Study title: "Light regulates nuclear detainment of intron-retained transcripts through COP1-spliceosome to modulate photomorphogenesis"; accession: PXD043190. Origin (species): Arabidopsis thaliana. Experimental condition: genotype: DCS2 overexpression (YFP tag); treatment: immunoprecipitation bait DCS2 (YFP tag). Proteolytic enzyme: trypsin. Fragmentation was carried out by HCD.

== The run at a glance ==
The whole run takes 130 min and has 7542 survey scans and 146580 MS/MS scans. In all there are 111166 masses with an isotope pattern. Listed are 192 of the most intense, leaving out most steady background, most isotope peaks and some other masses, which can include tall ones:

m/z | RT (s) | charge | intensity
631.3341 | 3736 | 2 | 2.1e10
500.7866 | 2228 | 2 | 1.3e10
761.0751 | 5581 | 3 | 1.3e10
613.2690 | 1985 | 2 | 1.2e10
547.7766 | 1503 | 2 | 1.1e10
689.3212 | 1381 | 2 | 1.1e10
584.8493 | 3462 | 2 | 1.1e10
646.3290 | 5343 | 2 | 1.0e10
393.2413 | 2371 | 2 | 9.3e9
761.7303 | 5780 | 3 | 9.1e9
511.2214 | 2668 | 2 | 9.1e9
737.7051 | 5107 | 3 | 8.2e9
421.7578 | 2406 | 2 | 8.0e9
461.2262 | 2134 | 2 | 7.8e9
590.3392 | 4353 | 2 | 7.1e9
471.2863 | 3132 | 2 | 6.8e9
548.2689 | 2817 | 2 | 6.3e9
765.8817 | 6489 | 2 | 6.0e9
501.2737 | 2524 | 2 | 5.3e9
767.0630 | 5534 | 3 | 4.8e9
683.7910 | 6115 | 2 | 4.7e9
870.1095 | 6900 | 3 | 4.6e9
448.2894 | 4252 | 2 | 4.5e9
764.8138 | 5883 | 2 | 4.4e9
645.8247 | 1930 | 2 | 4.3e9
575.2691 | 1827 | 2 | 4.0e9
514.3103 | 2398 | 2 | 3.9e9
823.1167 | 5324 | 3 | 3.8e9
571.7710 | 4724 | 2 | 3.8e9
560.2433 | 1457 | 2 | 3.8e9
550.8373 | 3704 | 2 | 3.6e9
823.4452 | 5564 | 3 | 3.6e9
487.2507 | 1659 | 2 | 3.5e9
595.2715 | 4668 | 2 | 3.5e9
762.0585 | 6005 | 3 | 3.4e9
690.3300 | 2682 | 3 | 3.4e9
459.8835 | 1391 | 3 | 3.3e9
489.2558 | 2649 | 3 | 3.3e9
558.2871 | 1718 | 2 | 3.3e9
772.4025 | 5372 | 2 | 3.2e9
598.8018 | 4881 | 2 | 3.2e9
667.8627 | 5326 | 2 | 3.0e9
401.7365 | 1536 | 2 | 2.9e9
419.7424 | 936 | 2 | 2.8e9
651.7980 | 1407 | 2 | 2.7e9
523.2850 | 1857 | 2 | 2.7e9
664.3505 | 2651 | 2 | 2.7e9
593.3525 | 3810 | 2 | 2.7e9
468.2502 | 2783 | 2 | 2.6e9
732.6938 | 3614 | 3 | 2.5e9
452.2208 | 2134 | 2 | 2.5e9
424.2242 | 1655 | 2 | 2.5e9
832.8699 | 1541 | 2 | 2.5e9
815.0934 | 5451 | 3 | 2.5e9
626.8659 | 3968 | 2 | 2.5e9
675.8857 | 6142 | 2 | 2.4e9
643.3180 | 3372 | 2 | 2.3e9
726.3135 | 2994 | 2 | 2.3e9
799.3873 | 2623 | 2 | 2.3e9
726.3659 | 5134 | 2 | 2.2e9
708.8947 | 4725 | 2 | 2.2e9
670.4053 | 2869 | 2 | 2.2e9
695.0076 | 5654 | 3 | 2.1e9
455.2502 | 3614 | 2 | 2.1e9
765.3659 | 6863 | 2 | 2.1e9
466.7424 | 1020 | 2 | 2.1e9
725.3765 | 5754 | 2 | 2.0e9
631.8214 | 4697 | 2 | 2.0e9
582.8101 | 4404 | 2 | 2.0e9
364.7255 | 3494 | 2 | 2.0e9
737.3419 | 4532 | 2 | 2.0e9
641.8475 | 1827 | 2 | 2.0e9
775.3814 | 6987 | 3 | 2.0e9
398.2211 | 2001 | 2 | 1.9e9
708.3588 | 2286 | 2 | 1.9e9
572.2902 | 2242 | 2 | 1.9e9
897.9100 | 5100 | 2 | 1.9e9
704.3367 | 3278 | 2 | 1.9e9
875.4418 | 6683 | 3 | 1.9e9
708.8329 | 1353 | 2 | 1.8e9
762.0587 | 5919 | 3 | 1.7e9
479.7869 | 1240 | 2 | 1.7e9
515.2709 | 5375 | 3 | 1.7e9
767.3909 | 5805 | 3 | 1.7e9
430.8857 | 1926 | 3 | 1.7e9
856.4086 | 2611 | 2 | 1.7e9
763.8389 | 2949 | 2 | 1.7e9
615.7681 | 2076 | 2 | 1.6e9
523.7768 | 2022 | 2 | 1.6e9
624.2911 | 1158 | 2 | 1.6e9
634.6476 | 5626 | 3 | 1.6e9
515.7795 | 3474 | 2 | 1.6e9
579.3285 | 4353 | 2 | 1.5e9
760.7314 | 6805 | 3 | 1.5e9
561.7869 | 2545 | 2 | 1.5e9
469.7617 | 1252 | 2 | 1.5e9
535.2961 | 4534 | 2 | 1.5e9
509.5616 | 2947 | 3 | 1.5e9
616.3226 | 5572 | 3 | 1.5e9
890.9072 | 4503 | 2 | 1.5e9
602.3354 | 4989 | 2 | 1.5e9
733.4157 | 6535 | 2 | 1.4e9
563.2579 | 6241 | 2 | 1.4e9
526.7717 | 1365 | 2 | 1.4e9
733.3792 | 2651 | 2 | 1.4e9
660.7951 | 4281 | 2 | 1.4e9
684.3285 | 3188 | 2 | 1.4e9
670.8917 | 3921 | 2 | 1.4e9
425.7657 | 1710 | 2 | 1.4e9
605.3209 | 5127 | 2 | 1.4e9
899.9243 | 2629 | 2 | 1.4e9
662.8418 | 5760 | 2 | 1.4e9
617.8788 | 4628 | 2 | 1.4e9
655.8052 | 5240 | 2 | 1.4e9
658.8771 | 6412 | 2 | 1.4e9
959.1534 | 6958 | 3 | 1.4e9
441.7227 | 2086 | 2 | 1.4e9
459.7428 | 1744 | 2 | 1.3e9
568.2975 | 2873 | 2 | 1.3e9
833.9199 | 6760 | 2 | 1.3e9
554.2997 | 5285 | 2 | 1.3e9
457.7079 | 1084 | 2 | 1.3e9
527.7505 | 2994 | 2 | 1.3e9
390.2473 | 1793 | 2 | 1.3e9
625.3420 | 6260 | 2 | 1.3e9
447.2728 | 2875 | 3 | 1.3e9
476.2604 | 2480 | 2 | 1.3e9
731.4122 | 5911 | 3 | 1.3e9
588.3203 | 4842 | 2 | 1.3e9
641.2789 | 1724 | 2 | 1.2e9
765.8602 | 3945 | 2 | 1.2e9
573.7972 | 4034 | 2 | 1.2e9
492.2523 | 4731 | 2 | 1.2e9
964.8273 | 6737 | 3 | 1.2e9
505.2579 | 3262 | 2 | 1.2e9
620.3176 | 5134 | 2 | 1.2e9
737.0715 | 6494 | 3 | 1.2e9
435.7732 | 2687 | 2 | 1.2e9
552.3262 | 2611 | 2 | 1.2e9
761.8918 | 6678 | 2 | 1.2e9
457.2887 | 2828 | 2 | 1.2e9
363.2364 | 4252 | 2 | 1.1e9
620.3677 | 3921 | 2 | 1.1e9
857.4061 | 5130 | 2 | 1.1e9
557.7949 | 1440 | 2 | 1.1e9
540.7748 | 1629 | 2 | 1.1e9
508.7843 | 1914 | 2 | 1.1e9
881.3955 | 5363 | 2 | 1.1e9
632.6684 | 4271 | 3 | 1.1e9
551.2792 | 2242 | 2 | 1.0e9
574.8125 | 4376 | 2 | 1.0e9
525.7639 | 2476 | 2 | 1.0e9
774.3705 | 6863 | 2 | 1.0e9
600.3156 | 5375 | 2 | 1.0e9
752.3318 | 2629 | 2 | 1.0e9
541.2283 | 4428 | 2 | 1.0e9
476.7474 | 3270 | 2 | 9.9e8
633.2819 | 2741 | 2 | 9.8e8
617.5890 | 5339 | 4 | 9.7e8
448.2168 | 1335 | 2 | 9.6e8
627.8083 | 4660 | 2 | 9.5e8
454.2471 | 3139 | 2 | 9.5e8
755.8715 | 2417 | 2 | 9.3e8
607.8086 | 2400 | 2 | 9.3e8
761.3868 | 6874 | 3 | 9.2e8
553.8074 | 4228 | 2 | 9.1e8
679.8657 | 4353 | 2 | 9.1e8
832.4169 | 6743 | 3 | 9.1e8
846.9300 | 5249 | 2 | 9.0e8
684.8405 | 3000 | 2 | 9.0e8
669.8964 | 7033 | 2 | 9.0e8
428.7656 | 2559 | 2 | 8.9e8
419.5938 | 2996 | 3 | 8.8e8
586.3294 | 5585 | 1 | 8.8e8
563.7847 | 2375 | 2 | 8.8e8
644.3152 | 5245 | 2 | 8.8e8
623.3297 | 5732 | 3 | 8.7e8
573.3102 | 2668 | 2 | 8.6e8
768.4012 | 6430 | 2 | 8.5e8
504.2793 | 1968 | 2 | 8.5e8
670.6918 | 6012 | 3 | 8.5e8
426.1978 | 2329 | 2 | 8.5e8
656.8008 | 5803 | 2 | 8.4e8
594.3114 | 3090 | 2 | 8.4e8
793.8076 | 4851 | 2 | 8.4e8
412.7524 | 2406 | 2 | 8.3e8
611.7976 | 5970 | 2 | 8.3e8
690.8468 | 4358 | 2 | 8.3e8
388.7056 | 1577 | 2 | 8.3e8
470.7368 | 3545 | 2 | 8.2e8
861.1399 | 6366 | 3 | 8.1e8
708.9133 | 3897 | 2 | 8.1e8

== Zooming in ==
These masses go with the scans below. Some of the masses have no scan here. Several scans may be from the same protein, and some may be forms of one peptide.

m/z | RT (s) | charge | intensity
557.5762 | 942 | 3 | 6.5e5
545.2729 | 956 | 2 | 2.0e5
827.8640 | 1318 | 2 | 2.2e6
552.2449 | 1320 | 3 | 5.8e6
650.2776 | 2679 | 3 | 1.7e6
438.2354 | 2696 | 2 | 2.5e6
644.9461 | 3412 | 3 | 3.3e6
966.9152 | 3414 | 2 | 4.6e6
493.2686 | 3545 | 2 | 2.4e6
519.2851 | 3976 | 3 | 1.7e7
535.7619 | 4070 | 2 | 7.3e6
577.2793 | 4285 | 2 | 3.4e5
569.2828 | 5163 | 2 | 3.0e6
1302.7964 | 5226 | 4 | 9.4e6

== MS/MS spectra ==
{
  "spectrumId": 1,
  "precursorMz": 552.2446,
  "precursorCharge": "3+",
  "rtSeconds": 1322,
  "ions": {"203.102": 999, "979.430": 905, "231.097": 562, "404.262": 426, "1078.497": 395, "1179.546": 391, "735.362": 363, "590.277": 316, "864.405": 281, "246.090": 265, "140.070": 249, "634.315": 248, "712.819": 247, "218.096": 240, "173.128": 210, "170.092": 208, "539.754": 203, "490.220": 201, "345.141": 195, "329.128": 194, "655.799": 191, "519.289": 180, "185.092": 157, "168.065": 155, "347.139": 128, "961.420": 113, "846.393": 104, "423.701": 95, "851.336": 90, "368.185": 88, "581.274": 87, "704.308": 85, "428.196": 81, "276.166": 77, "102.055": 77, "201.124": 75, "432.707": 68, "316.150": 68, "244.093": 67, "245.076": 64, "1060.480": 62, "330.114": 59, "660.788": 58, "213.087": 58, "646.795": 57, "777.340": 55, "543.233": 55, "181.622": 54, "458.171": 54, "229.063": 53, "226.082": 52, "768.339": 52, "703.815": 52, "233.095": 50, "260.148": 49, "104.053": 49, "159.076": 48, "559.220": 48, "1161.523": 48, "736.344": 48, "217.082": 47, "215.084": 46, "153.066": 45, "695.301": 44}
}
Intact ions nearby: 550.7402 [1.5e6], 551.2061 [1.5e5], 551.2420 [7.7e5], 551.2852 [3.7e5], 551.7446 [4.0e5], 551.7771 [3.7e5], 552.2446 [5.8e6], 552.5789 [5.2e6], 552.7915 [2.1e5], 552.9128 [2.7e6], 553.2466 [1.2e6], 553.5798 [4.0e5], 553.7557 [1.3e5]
Matched peaks: [(102.055, "immonium E"), (104.053, "immonium M"), (173.128, "int(TV-CO)"), (201.124, "int(TV)"), (203.102, "a2"), (213.087, "b2-H2O"), (215.084, "int(MT-H2O)"), (217.082, "int(TD)"), (218.096, "int(NM-CO)"), (226.082, "int(EN-H2O)"), (231.097, "b2"), (233.095, "int(MT)"), (244.093, "int(EN)"), (245.076, "int(DE)"), (246.090, "int(NM)"), (260.148, "y4 2+"), (316.150, "int(TVD)"), (329.128, "int(NMT-H2O)"), (345.141, "b3"), (347.139, "int(NMT)"), (368.185, "y6 2+"), (404.262, "y3"), (423.701, "y7-H2O 2+"), (432.707, "y7 2+"), (458.171, "b4-H2O"), (490.220, "y8 2+"), (519.289, "y4"), (539.754, "y9 2+"), (559.220, "b5-H2O"), (581.274, "y10-H2O 2+"), (590.277, "y10 2+"), (634.315, "y5"), (646.795, "y11-H2O 2+"), (655.799, "y11 2+"), (703.815, "y12-H2O 2+"), (704.308, "y12-NH3 2+"), (712.819, "y12 2+"), (735.362, "y6"), (768.339, "y13-H2O 2+"), (777.340, "y13 2+"), (846.393, "y7-H2O"), (864.405, "y7"), (961.420, "y8-H2O"), (979.430, "y8"), (1078.497, "y9"), (1179.546, "y10")]
Proposed peptides:
1. TENMTVDETDDTRK (prob. 0.99)
From: Putative ion channel POLLUX-like 1 (At5g02940, Q8VZM7)

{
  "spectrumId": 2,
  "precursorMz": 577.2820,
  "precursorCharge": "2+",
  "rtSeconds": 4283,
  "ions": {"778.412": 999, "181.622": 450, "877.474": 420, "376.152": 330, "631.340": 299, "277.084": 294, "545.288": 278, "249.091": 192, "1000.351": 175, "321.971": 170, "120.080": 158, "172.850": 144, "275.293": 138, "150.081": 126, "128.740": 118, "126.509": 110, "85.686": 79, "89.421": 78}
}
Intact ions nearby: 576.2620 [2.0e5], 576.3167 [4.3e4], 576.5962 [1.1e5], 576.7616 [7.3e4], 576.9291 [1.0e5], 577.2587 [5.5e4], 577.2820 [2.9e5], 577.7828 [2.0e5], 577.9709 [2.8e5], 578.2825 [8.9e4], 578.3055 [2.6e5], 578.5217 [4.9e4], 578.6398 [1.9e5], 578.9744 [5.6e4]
Matched peaks: [(120.080, "immonium F"), (249.091, "a2"), (277.084, "b2"), (376.152, "b3"), (631.340, "y5"), (778.412, "y6"), (877.474, "y7")]
Proposed peptides:
1. M[Oxidation]EVFDEVLR (prob. 0.90)
From: Serine/threonine-protein kinase STY46 (STY46, F4JTP5)

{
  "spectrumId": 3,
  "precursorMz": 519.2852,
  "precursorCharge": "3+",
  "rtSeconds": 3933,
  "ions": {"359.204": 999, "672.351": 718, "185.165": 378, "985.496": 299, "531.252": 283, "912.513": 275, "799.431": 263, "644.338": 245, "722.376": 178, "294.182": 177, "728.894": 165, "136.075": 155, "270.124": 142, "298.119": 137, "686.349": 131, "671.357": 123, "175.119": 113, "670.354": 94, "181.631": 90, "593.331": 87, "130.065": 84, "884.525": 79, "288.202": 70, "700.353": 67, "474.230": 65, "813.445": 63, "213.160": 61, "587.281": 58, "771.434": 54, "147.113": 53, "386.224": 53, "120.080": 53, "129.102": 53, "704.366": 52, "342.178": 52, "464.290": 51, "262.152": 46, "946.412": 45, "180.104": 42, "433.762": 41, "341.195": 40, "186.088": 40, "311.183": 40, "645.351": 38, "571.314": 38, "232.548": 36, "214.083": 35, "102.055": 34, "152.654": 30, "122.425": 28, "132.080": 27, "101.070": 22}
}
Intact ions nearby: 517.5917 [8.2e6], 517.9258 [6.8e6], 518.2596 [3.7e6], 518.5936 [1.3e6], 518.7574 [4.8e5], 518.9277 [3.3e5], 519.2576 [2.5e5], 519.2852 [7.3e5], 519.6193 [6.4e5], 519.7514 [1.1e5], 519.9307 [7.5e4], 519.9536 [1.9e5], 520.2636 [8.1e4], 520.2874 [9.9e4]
Matched peaks: [(175.119, "y1"), (180.104, "y3 2+"), (185.165, "a2"), (213.160, "b2"), (262.152, "y2"), (341.195, "y3-H2O"), (342.178, "y3-NH3"), (359.204, "y3"), (474.230, "y4"), (531.252, "y5"), (571.314, "b5"), (644.338, "y6"), (672.351, "y12 2+"), (686.349, "b6"), (728.894, "y13 2+"), (771.434, "a7"), (799.431, "b7"), (884.525, "a8"), (912.513, "b8")]
Proposed peptides:
1. VISDRDLLLGDPSR (prob. 0.99)
From: Putative ion channel POLLUX-like 1 (At5g02940, Q8VZM7)

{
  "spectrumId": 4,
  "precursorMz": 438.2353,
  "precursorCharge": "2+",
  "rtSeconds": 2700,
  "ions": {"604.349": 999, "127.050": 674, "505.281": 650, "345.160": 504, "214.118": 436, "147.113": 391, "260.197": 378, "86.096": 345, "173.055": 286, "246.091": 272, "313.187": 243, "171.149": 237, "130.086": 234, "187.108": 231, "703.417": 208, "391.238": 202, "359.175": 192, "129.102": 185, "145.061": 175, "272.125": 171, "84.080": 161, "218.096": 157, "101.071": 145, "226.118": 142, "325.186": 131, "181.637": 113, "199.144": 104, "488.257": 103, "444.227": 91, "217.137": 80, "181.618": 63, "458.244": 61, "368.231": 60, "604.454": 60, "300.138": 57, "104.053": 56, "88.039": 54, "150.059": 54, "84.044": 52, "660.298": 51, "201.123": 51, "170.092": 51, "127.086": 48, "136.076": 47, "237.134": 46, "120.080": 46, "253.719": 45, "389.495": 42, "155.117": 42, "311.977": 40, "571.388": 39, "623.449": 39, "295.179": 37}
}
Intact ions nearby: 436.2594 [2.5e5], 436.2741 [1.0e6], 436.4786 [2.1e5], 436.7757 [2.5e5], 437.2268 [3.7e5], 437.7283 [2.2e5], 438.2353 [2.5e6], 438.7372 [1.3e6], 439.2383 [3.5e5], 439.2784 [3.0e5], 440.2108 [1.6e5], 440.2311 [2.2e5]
Matched peaks: [(84.080, "immonium K-NH3"), (86.096, "immonium L/I"), (88.039, "immonium D"), (104.053, "immonium M"), (129.102, "y1-H2O"), (130.086, "y1-NH3"), (145.061, "a2"), (147.113, "y1"), (171.149, "int(VV-CO)"), (173.055, "b2"), (199.144, "int(VV)"), (214.118, "int(VN)"), (218.096, "int(NM-CO)"), (246.091, "int(NM)"), (260.197, "y2"), (272.125, "b3"), (313.187, "int(VVN)"), (345.160, "int(VNM)"), (359.175, "int(NMI)"), (391.238, "y3"), (444.227, "int(VVNM)"), (458.244, "int(VNMI)"), (488.257, "y4-NH3"), (505.281, "y4"), (604.349, "y5"), (703.417, "y6")]
Proposed peptides:
1. GDVVNMIK (prob. 0.99)
From: Putative ion channel POLLUX-like 1 (At5g02940, Q8VZM7)

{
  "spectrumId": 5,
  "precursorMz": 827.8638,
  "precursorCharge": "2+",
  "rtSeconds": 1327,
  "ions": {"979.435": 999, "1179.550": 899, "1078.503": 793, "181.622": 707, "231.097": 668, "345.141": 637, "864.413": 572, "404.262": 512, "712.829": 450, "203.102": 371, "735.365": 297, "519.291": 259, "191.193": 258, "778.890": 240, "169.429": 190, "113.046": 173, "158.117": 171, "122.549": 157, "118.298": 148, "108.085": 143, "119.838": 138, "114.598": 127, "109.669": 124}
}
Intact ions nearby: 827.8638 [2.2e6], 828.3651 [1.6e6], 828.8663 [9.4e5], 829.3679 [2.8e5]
Same neutral mass as scan 1, at another charge and at about the same time. The peaks in common include that scan's b3, y3, y4, y6, y7, y8, y9 and y10.
Matched peaks: [(203.102, "a2"), (231.097, "b2"), (345.141, "b3"), (404.262, "y3"), (519.291, "y4"), (735.365, "y6"), (864.413, "y7"), (979.435, "y8"), (1078.503, "y9"), (1179.550, "y10")]
Proposed peptides:
1. TENMTVDETDDTRK (prob. 0.99)
From: Putative ion channel POLLUX-like 1 (At5g02940, Q8VZM7)

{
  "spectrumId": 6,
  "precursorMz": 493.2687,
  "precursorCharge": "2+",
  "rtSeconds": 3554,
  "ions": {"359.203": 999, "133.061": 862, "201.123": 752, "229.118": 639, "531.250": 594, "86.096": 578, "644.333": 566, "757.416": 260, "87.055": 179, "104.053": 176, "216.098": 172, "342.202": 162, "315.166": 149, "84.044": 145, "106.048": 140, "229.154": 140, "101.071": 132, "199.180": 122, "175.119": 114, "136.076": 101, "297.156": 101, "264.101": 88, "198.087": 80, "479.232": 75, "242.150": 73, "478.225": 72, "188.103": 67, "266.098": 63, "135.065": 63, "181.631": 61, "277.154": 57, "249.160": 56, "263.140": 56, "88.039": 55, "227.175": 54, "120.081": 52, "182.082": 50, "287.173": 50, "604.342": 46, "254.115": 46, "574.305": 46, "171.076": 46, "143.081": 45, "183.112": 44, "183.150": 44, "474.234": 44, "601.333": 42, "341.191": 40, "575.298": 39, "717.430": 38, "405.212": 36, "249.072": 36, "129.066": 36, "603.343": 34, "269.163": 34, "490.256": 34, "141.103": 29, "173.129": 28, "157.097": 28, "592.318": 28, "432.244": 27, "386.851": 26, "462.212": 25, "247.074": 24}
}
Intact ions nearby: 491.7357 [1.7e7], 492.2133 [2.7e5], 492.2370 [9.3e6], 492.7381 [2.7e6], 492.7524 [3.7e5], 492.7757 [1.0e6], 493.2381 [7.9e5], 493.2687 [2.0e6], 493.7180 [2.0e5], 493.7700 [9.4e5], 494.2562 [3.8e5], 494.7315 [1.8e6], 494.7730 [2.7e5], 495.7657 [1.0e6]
Relative to scan 3, this peptide measures about 570.31 Da lighter. Recurring here: that scan's y1, y3, y4, y5 and y6. Shifted by that mass: that scan's b7 to 229.118 (b2 here), b8 to 342.202 (b3 here).
Matched peaks: [(86.096, "immonium L/I"), (88.039, "a1"), (175.119, "y1"), (199.180, "int(LL-CO)"), (201.123, "a2"), (227.175, "int(LL)"), (229.118, "b2"), (341.191, "y3-H2O"), (342.202, "b3"), (359.203, "y3"), (474.234, "y4"), (531.250, "y5"), (644.333, "y6"), (757.416, "y7")]
Proposed peptides:
1. DLLLGDPSR (prob. 0.99)
From: Putative ion channel POLLUX-like 1 (At5g02940, Q8VZM7)

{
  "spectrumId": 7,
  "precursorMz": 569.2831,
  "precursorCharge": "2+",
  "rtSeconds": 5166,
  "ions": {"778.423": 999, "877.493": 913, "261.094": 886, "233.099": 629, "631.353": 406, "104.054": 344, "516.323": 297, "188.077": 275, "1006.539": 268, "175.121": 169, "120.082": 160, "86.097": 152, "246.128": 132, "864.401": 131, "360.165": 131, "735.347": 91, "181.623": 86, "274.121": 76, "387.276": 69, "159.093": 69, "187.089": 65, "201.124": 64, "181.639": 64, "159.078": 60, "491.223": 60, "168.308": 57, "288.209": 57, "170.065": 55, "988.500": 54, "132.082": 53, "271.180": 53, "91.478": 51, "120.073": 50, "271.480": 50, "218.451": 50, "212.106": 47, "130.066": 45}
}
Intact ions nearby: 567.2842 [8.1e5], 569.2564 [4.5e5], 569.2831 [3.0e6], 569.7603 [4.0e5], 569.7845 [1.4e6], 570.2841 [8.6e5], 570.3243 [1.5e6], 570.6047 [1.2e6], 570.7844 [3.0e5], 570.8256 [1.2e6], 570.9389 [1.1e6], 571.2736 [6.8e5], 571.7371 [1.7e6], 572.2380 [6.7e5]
Relative to scan 2, the neutral mass is about 16.00 Da lighter. Shared peaks include scan 2's y5, y6 and y7. Shifted by that mass: that scan's b2 to 261.094.
Matched peaks: [(86.097, "immonium L/I"), (104.054, "immonium M"), (120.082, "immonium F"), (175.121, "y1"), (233.099, "a2"), (261.094, "b2"), (271.180, "y2-NH3"), (288.209, "y2"), (360.165, "b3"), (387.276, "y3"), (491.223, "int(EVFD)"), (516.323, "y4"), (631.353, "y5"), (778.423, "y6"), (877.493, "y7"), (1006.539, "y8")]
Proposed peptides:
1. MEVFDEVLR (prob. 0.99)
From: Serine/threonine-protein kinase STY46 (STY46, F4JTP5)

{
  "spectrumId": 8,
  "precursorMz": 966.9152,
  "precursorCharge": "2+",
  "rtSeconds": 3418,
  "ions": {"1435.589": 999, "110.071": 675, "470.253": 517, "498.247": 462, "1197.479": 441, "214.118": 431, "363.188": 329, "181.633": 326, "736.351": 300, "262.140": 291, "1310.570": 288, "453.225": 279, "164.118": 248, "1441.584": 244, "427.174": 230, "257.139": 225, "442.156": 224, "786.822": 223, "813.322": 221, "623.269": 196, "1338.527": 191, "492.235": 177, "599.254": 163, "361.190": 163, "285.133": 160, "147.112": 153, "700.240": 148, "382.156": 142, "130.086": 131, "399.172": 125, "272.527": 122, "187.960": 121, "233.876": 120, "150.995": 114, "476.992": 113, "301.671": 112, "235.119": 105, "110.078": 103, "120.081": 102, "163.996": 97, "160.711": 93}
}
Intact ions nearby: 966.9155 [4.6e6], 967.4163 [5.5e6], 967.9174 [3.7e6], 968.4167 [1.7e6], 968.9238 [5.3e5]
Matched peaks: [(110.071, "immonium H"), (120.081, "immonium F"), (130.086, "y1-NH3"), (147.112, "y1"), (214.118, "b2"), (235.119, "int(HP)"), (257.139, "int(FH-CO)"), (262.140, "y2"), (285.133, "int(FH)"), (361.190, "b3"), (363.188, "y3"), (442.156, "int(PNDD)"), (470.253, "a4"), (492.235, "y4"), (498.247, "b4"), (599.254, "b10 2+"), (623.269, "y5"), (700.240, "int(PNDDEE)"), (736.351, "y6"), (786.822, "y13 2+"), (1197.479, "b10"), (1310.570, "b11"), (1338.527, "y11"), (1435.589, "y12"), (1441.584, "b12")]
Proposed peptides:
1. VNFHPNDDEELMETDK (prob. 0.99)
From: Putative ion channel POLLUX-like 1 (At5g02940, Q8VZM7)

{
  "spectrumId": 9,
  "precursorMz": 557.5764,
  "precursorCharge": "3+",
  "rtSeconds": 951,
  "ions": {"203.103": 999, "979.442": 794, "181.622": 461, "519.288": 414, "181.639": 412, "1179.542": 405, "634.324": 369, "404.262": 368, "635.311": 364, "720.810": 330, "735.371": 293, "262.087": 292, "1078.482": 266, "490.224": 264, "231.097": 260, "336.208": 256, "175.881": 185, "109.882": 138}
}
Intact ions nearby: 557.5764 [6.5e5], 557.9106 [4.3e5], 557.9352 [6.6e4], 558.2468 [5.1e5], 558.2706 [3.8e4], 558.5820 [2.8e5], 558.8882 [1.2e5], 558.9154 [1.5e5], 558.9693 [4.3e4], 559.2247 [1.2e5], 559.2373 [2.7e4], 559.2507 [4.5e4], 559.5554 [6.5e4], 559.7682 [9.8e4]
Compared with scan 5, this peptide measures about 15.99 Da heavier. Shared peaks include that scan's b2, y3, y4, y6, y8, y9 and y10.
Matched peaks: [(203.103, "a2"), (231.097, "b2"), (262.087, "int(NM[Oxidation])"), (404.262, "y3"), (490.224, "y8 2+"), (519.288, "y4"), (634.324, "y5"), (720.810, "y12 2+"), (735.371, "y6"), (979.442, "y8"), (1078.482, "y9"), (1179.542, "y10")]
Proposed peptides:
1. TENM[Oxidation]TVDETDDTRK (prob. 0.99)
From: Putative ion channel POLLUX-like 1 (At5g02940, Q8VZM7)

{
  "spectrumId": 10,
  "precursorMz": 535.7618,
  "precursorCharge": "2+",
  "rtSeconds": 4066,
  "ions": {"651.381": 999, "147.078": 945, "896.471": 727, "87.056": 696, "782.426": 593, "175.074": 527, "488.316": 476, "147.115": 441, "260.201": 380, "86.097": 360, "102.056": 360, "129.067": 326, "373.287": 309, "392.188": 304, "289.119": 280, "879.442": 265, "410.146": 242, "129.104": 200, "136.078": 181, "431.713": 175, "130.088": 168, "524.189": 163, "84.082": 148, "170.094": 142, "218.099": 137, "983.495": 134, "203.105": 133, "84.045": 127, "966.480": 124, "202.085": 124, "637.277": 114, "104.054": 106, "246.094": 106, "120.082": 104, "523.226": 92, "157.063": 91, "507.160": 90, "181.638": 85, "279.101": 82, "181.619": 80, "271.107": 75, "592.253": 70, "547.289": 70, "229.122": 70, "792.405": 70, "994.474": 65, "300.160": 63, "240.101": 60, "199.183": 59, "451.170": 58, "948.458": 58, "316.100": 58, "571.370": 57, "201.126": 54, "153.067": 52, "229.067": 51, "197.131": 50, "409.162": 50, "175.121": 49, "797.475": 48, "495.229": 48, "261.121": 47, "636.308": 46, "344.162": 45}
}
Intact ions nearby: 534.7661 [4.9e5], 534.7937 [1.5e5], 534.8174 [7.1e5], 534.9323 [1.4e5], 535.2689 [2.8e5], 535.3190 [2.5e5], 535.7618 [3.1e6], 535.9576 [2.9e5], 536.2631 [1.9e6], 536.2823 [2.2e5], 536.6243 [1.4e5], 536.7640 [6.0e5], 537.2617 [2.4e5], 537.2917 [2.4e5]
Matched peaks: [(84.082, "immonium K-NH3"), (86.097, "immonium L/I"), (87.056, "immonium N"), (104.054, "immonium M"), (129.104, "y1-H2O"), (130.088, "y1-NH3"), (136.078, "immonium Y"), (147.078, "a2"), (147.115, "y1"), (157.063, "b2-H2O"), (175.074, "b2"), (201.126, "int(DL-CO)"), (202.085, "int(SN)"), (218.099, "int(NM-CO)"), (229.122, "int(DL)"), (246.094, "int(NM)"), (260.201, "y2"), (261.121, "a3"), (271.107, "b3-H2O"), (279.101, "int(YD)"), (289.119, "b3"), (373.287, "y3"), (392.188, "int(YDL)"), (409.162, "int(NMY)"), (410.146, "int(MYD)"), (488.316, "y4"), (524.189, "int(NMYD)"), (651.381, "y5"), (782.426, "y6"), (879.442, "y7-NH3"), (896.471, "y7"), (966.480, "y8-NH3"), (983.495, "y8")]
Proposed peptides:
1. SSNMYDLLK (prob. 0.99)
From: Putative ion channel POLLUX-like 1 (At5g02940, Q8VZM7)

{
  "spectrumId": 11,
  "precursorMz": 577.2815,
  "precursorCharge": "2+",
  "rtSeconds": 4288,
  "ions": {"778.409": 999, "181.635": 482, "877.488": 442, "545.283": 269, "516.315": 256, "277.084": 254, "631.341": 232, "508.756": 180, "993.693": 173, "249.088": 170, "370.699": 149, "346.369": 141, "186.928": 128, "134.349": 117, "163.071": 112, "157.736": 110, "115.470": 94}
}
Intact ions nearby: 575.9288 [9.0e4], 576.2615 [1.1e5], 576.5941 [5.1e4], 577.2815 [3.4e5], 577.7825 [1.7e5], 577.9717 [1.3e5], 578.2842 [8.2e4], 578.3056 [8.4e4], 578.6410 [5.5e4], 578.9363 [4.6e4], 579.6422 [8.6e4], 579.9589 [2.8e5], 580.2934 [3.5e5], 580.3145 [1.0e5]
Same precursor as scan 2 and at about the same time. Recurring here: that scan's b2, y5, y6 and y7.
Matched peaks: [(249.088, "a2"), (277.084, "b2"), (516.315, "y4"), (545.283, "precursor-CH4SO 2+"), (631.341, "y5"), (778.409, "y6"), (877.488, "y7")]
Proposed peptides:
1. M[Oxidation]EVFDEVLR (prob. 0.99)
From: Serine/threonine-protein kinase STY46 (STY46, F4JTP5)

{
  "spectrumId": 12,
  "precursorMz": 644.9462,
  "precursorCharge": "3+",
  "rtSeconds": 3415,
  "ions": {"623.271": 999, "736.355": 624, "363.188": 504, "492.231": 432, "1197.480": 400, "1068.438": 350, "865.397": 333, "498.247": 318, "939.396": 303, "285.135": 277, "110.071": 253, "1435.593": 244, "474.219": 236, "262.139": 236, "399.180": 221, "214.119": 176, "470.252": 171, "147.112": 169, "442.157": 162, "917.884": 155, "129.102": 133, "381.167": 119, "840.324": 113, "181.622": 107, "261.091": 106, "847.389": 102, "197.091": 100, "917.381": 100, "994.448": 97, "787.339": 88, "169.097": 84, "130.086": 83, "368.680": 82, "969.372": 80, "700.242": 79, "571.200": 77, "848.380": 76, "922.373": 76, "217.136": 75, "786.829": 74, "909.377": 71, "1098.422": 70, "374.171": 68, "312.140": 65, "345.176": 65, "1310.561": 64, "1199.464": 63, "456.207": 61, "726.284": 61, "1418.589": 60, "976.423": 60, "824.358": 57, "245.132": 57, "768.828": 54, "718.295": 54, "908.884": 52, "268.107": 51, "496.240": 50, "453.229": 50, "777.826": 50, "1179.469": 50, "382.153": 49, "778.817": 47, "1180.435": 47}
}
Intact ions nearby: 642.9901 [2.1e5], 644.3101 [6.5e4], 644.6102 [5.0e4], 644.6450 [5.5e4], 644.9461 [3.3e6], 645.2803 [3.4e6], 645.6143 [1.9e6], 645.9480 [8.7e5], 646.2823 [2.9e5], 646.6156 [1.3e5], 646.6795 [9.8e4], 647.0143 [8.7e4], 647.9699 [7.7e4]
The same neutral mass as scan 8, at another charge and at about the same time. Recurring here: that scan's y1, y2, y3, y4, y5, y6, y12 and y13 2+.
Matched peaks: [(110.071, "immonium H"), (129.102, "y1-H2O"), (130.086, "y1-NH3"), (147.112, "y1"), (197.091, "b2-NH3"), (214.119, "b2"), (217.136, "int(LM-CO)"), (245.132, "int(LM)"), (261.091, "int(ME)"), (262.139, "y2"), (285.135, "int(FH)"), (312.140, "y5 2+"), (345.176, "y3-H2O"), (363.188, "y3"), (368.680, "y6 2+"), (399.180, "int(NFH)"), (442.157, "int(PNDD)"), (470.252, "a4"), (474.219, "y4-H2O"), (492.231, "y4"), (498.247, "b4"), (571.200, "int(PNDDE)"), (623.271, "y5"), (700.242, "int(PNDDEE)"), (718.295, "y12 2+"), (736.355, "y6"), (777.826, "y13-H2O 2+"), (786.829, "y13 2+"), (847.389, "y7-H2O"), (848.380, "y7-NH3"), (865.397, "y7"), (917.381, "y15 2+"), (917.884, "y15 2+ isotope"), (922.373, "b8-NH3"), (939.396, "b8"), (976.423, "y8-H2O"), (994.448, "y8"), (1068.438, "b9"), (1179.469, "b10-H2O"), (1197.480, "b10"), (1310.561, "b11"), (1435.593, "y12")]
Proposed peptides:
1. VNFHPNDDEELMETDK (prob. 0.99)
From: Putative ion channel POLLUX-like 1 (At5g02940, Q8VZM7)

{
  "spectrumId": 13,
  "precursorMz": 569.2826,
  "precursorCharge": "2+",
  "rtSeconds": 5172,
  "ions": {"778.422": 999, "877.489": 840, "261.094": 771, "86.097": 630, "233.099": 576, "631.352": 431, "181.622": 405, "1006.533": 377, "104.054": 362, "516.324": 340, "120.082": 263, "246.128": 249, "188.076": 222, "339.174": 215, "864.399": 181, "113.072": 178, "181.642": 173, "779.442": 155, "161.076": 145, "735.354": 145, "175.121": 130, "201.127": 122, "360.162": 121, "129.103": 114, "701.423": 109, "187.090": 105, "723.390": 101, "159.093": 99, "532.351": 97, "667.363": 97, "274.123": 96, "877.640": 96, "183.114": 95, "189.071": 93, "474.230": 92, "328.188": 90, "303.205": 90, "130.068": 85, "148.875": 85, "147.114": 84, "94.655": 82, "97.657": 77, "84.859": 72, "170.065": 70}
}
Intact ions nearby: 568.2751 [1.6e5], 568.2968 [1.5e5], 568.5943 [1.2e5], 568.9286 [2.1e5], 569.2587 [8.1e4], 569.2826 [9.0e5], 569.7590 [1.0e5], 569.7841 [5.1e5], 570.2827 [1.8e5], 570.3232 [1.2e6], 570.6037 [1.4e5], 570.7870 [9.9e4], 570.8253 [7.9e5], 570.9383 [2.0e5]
The same precursor as scan 7 and at about the same time. Shared peaks include that scan's b2, b3, y1, y4, y5, y6, y7 and y8.
Matched peaks: [(86.097, "immonium L/I"), (104.054, "immonium M"), (120.082, "immonium F"), (175.121, "y1"), (233.099, "a2"), (261.094, "b2"), (360.162, "b3"), (516.324, "y4"), (631.352, "y5"), (778.422, "y6"), (877.489, "y7"), (1006.533, "y8")]
Proposed peptides:
1. MEVFDEVLR (prob. 0.99)
From: Serine/threonine-protein kinase STY46 (STY46, F4JTP5)

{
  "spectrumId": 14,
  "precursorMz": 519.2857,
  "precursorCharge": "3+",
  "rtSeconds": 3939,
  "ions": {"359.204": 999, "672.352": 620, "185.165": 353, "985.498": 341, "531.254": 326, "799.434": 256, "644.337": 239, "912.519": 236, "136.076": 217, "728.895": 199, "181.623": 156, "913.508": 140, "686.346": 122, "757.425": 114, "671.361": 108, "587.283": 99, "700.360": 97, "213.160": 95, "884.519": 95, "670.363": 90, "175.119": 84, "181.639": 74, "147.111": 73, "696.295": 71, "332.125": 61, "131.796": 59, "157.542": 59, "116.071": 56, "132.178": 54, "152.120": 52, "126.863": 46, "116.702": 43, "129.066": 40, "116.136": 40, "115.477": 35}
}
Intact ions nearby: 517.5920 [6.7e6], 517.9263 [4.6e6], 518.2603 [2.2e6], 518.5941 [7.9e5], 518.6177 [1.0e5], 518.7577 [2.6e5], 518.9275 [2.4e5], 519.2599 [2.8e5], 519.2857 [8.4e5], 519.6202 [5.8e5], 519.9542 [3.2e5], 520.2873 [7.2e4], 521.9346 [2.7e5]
Same precursor as scan 3 and at about the same time. The peaks in common include scan 3's b7, b8, y1, y3, y5, y6, y12 2+ and y13 2+.
Matched peaks: [(175.119, "y1"), (185.165, "a2"), (213.160, "b2"), (359.204, "y3"), (531.254, "y5"), (644.337, "y6"), (672.352, "y12 2+"), (686.346, "b6"), (728.895, "y13 2+"), (757.425, "y7"), (799.434, "b7"), (884.519, "a8"), (912.519, "b8")]
Proposed peptides:
1. VISDRDLLLGDPSR (prob. 0.99)
From: Putative ion channel POLLUX-like 1 (At5g02940, Q8VZM7)

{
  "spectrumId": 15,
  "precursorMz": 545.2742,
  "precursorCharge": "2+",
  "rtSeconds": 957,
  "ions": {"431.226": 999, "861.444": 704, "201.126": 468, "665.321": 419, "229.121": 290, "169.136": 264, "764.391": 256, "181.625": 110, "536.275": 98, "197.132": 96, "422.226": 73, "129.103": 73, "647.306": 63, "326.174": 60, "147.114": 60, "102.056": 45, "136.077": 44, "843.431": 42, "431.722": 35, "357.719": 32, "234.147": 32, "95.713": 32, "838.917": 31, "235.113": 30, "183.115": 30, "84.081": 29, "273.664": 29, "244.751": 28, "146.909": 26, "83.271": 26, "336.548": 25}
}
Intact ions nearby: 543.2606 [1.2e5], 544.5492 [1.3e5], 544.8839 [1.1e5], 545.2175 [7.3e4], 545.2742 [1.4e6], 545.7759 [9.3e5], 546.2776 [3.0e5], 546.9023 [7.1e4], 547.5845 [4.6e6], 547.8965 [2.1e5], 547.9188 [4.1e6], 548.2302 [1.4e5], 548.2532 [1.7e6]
Matched peaks: [(84.081, "immonium K-NH3"), (102.056, "immonium E"), (129.103, "y1-H2O"), (147.114, "y1"), (169.136, "int(PV-CO)"), (197.132, "int(PV)"), (201.126, "a2"), (229.121, "b2"), (234.147, "y2"), (326.174, "b3"), (422.226, "y4"), (431.226, "y8 2+"), (536.275, "y5"), (647.306, "y6-H2O"), (665.321, "y6"), (764.391, "y7"), (843.431, "y8-H2O"), (861.444, "y8")]
Proposed peptides:
1. VEPVENSTSK (prob. 0.99)
From: Putative ion channel POLLUX-like 1 (At5g02940, Q8VZM7)

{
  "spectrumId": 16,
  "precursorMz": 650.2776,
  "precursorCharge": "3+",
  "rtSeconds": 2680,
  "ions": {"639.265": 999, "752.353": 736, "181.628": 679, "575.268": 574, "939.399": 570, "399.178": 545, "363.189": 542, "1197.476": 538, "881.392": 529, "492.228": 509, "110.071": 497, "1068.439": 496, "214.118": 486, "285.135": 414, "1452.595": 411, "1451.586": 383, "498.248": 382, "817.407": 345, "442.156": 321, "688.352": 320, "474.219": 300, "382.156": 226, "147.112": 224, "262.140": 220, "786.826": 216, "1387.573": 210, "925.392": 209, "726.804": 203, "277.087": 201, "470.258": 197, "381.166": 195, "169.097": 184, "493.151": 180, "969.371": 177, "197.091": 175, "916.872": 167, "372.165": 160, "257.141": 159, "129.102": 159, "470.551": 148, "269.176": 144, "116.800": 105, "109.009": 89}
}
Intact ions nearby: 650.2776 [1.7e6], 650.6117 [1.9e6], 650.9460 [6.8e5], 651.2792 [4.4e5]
Against scan 12, this peptide measures about 15.99 Da heavier. Shared peaks include that scan's b4, b8, b9, b10, y1, y2, y3 and y4. Shifted by that mass, divided by the ion's charge: scan 12's y5 to 639.265, y6 to 752.353, y7 to 881.392, y12 to 1451.586, y15 2+ to 925.392.
Matched peaks: [(110.071, "immonium H"), (129.102, "y1-H2O"), (147.112, "y1"), (197.091, "b2-NH3"), (214.118, "b2"), (257.141, "int(FH-CO)"), (262.140, "y2"), (277.087, "int(M[Oxidation]E)"), (285.135, "int(FH)"), (363.189, "y3"), (399.178, "int(NFH)"), (442.156, "int(PNDD)"), (474.219, "y4-H2O"), (492.228, "y4"), (498.248, "b4"), (575.268, "y5-CH4SO"), (639.265, "y5"), (688.352, "y6-CH4SO"), (752.353, "y6"), (881.392, "y7"), (916.872, "y15-NH3 2+"), (925.392, "y15 2+"), (939.399, "b8"), (1068.439, "b9"), (1197.476, "b10"), (1451.586, "y12"), (1452.595, "y12 isotope")]
Proposed peptides:
1. VNFHPNDDEELM[Oxidation]ETDK (prob. 0.99)
From: Putative ion channel POLLUX-like 1 (At5g02940, Q8VZM7)

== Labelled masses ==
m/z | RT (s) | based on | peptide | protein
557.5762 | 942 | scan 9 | TENM[Oxidation]TVDETDDTRK | At5g02940
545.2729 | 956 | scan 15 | VEPVENSTSK | At5g02940
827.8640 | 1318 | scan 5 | TENMTVDETDDTRK | At5g02940
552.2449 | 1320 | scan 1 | TENMTVDETDDTRK | At5g02940
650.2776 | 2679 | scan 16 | VNFHPNDDEELM[Oxidation]ETDK | At5g02940
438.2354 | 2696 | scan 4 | GDVVNMIK | At5g02940
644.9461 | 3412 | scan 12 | VNFHPNDDEELMETDK | At5g02940
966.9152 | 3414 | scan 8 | VNFHPNDDEELMETDK | At5g02940
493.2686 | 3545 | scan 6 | DLLLGDPSR | At5g02940
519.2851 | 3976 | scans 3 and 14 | VISDRDLLLGDPSR | At5g02940
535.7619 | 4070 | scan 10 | SSNMYDLLK | At5g02940
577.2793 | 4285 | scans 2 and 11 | M[Oxidation]EVFDEVLR | STY46
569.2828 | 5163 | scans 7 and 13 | MEVFDEVLR | STY46
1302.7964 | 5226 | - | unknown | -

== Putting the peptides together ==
- Scans 1, 3, 4, 5, 6, 8, 9, 10, 12, 14, 15 and 16: 7 peptides of Putative ion channel POLLUX-like 1 (At5g02940, Q8VZM7). These scans cover residues 388-396, 403-412, 472-487, 505-518, 560-567 and 644-657 of its 813 residues.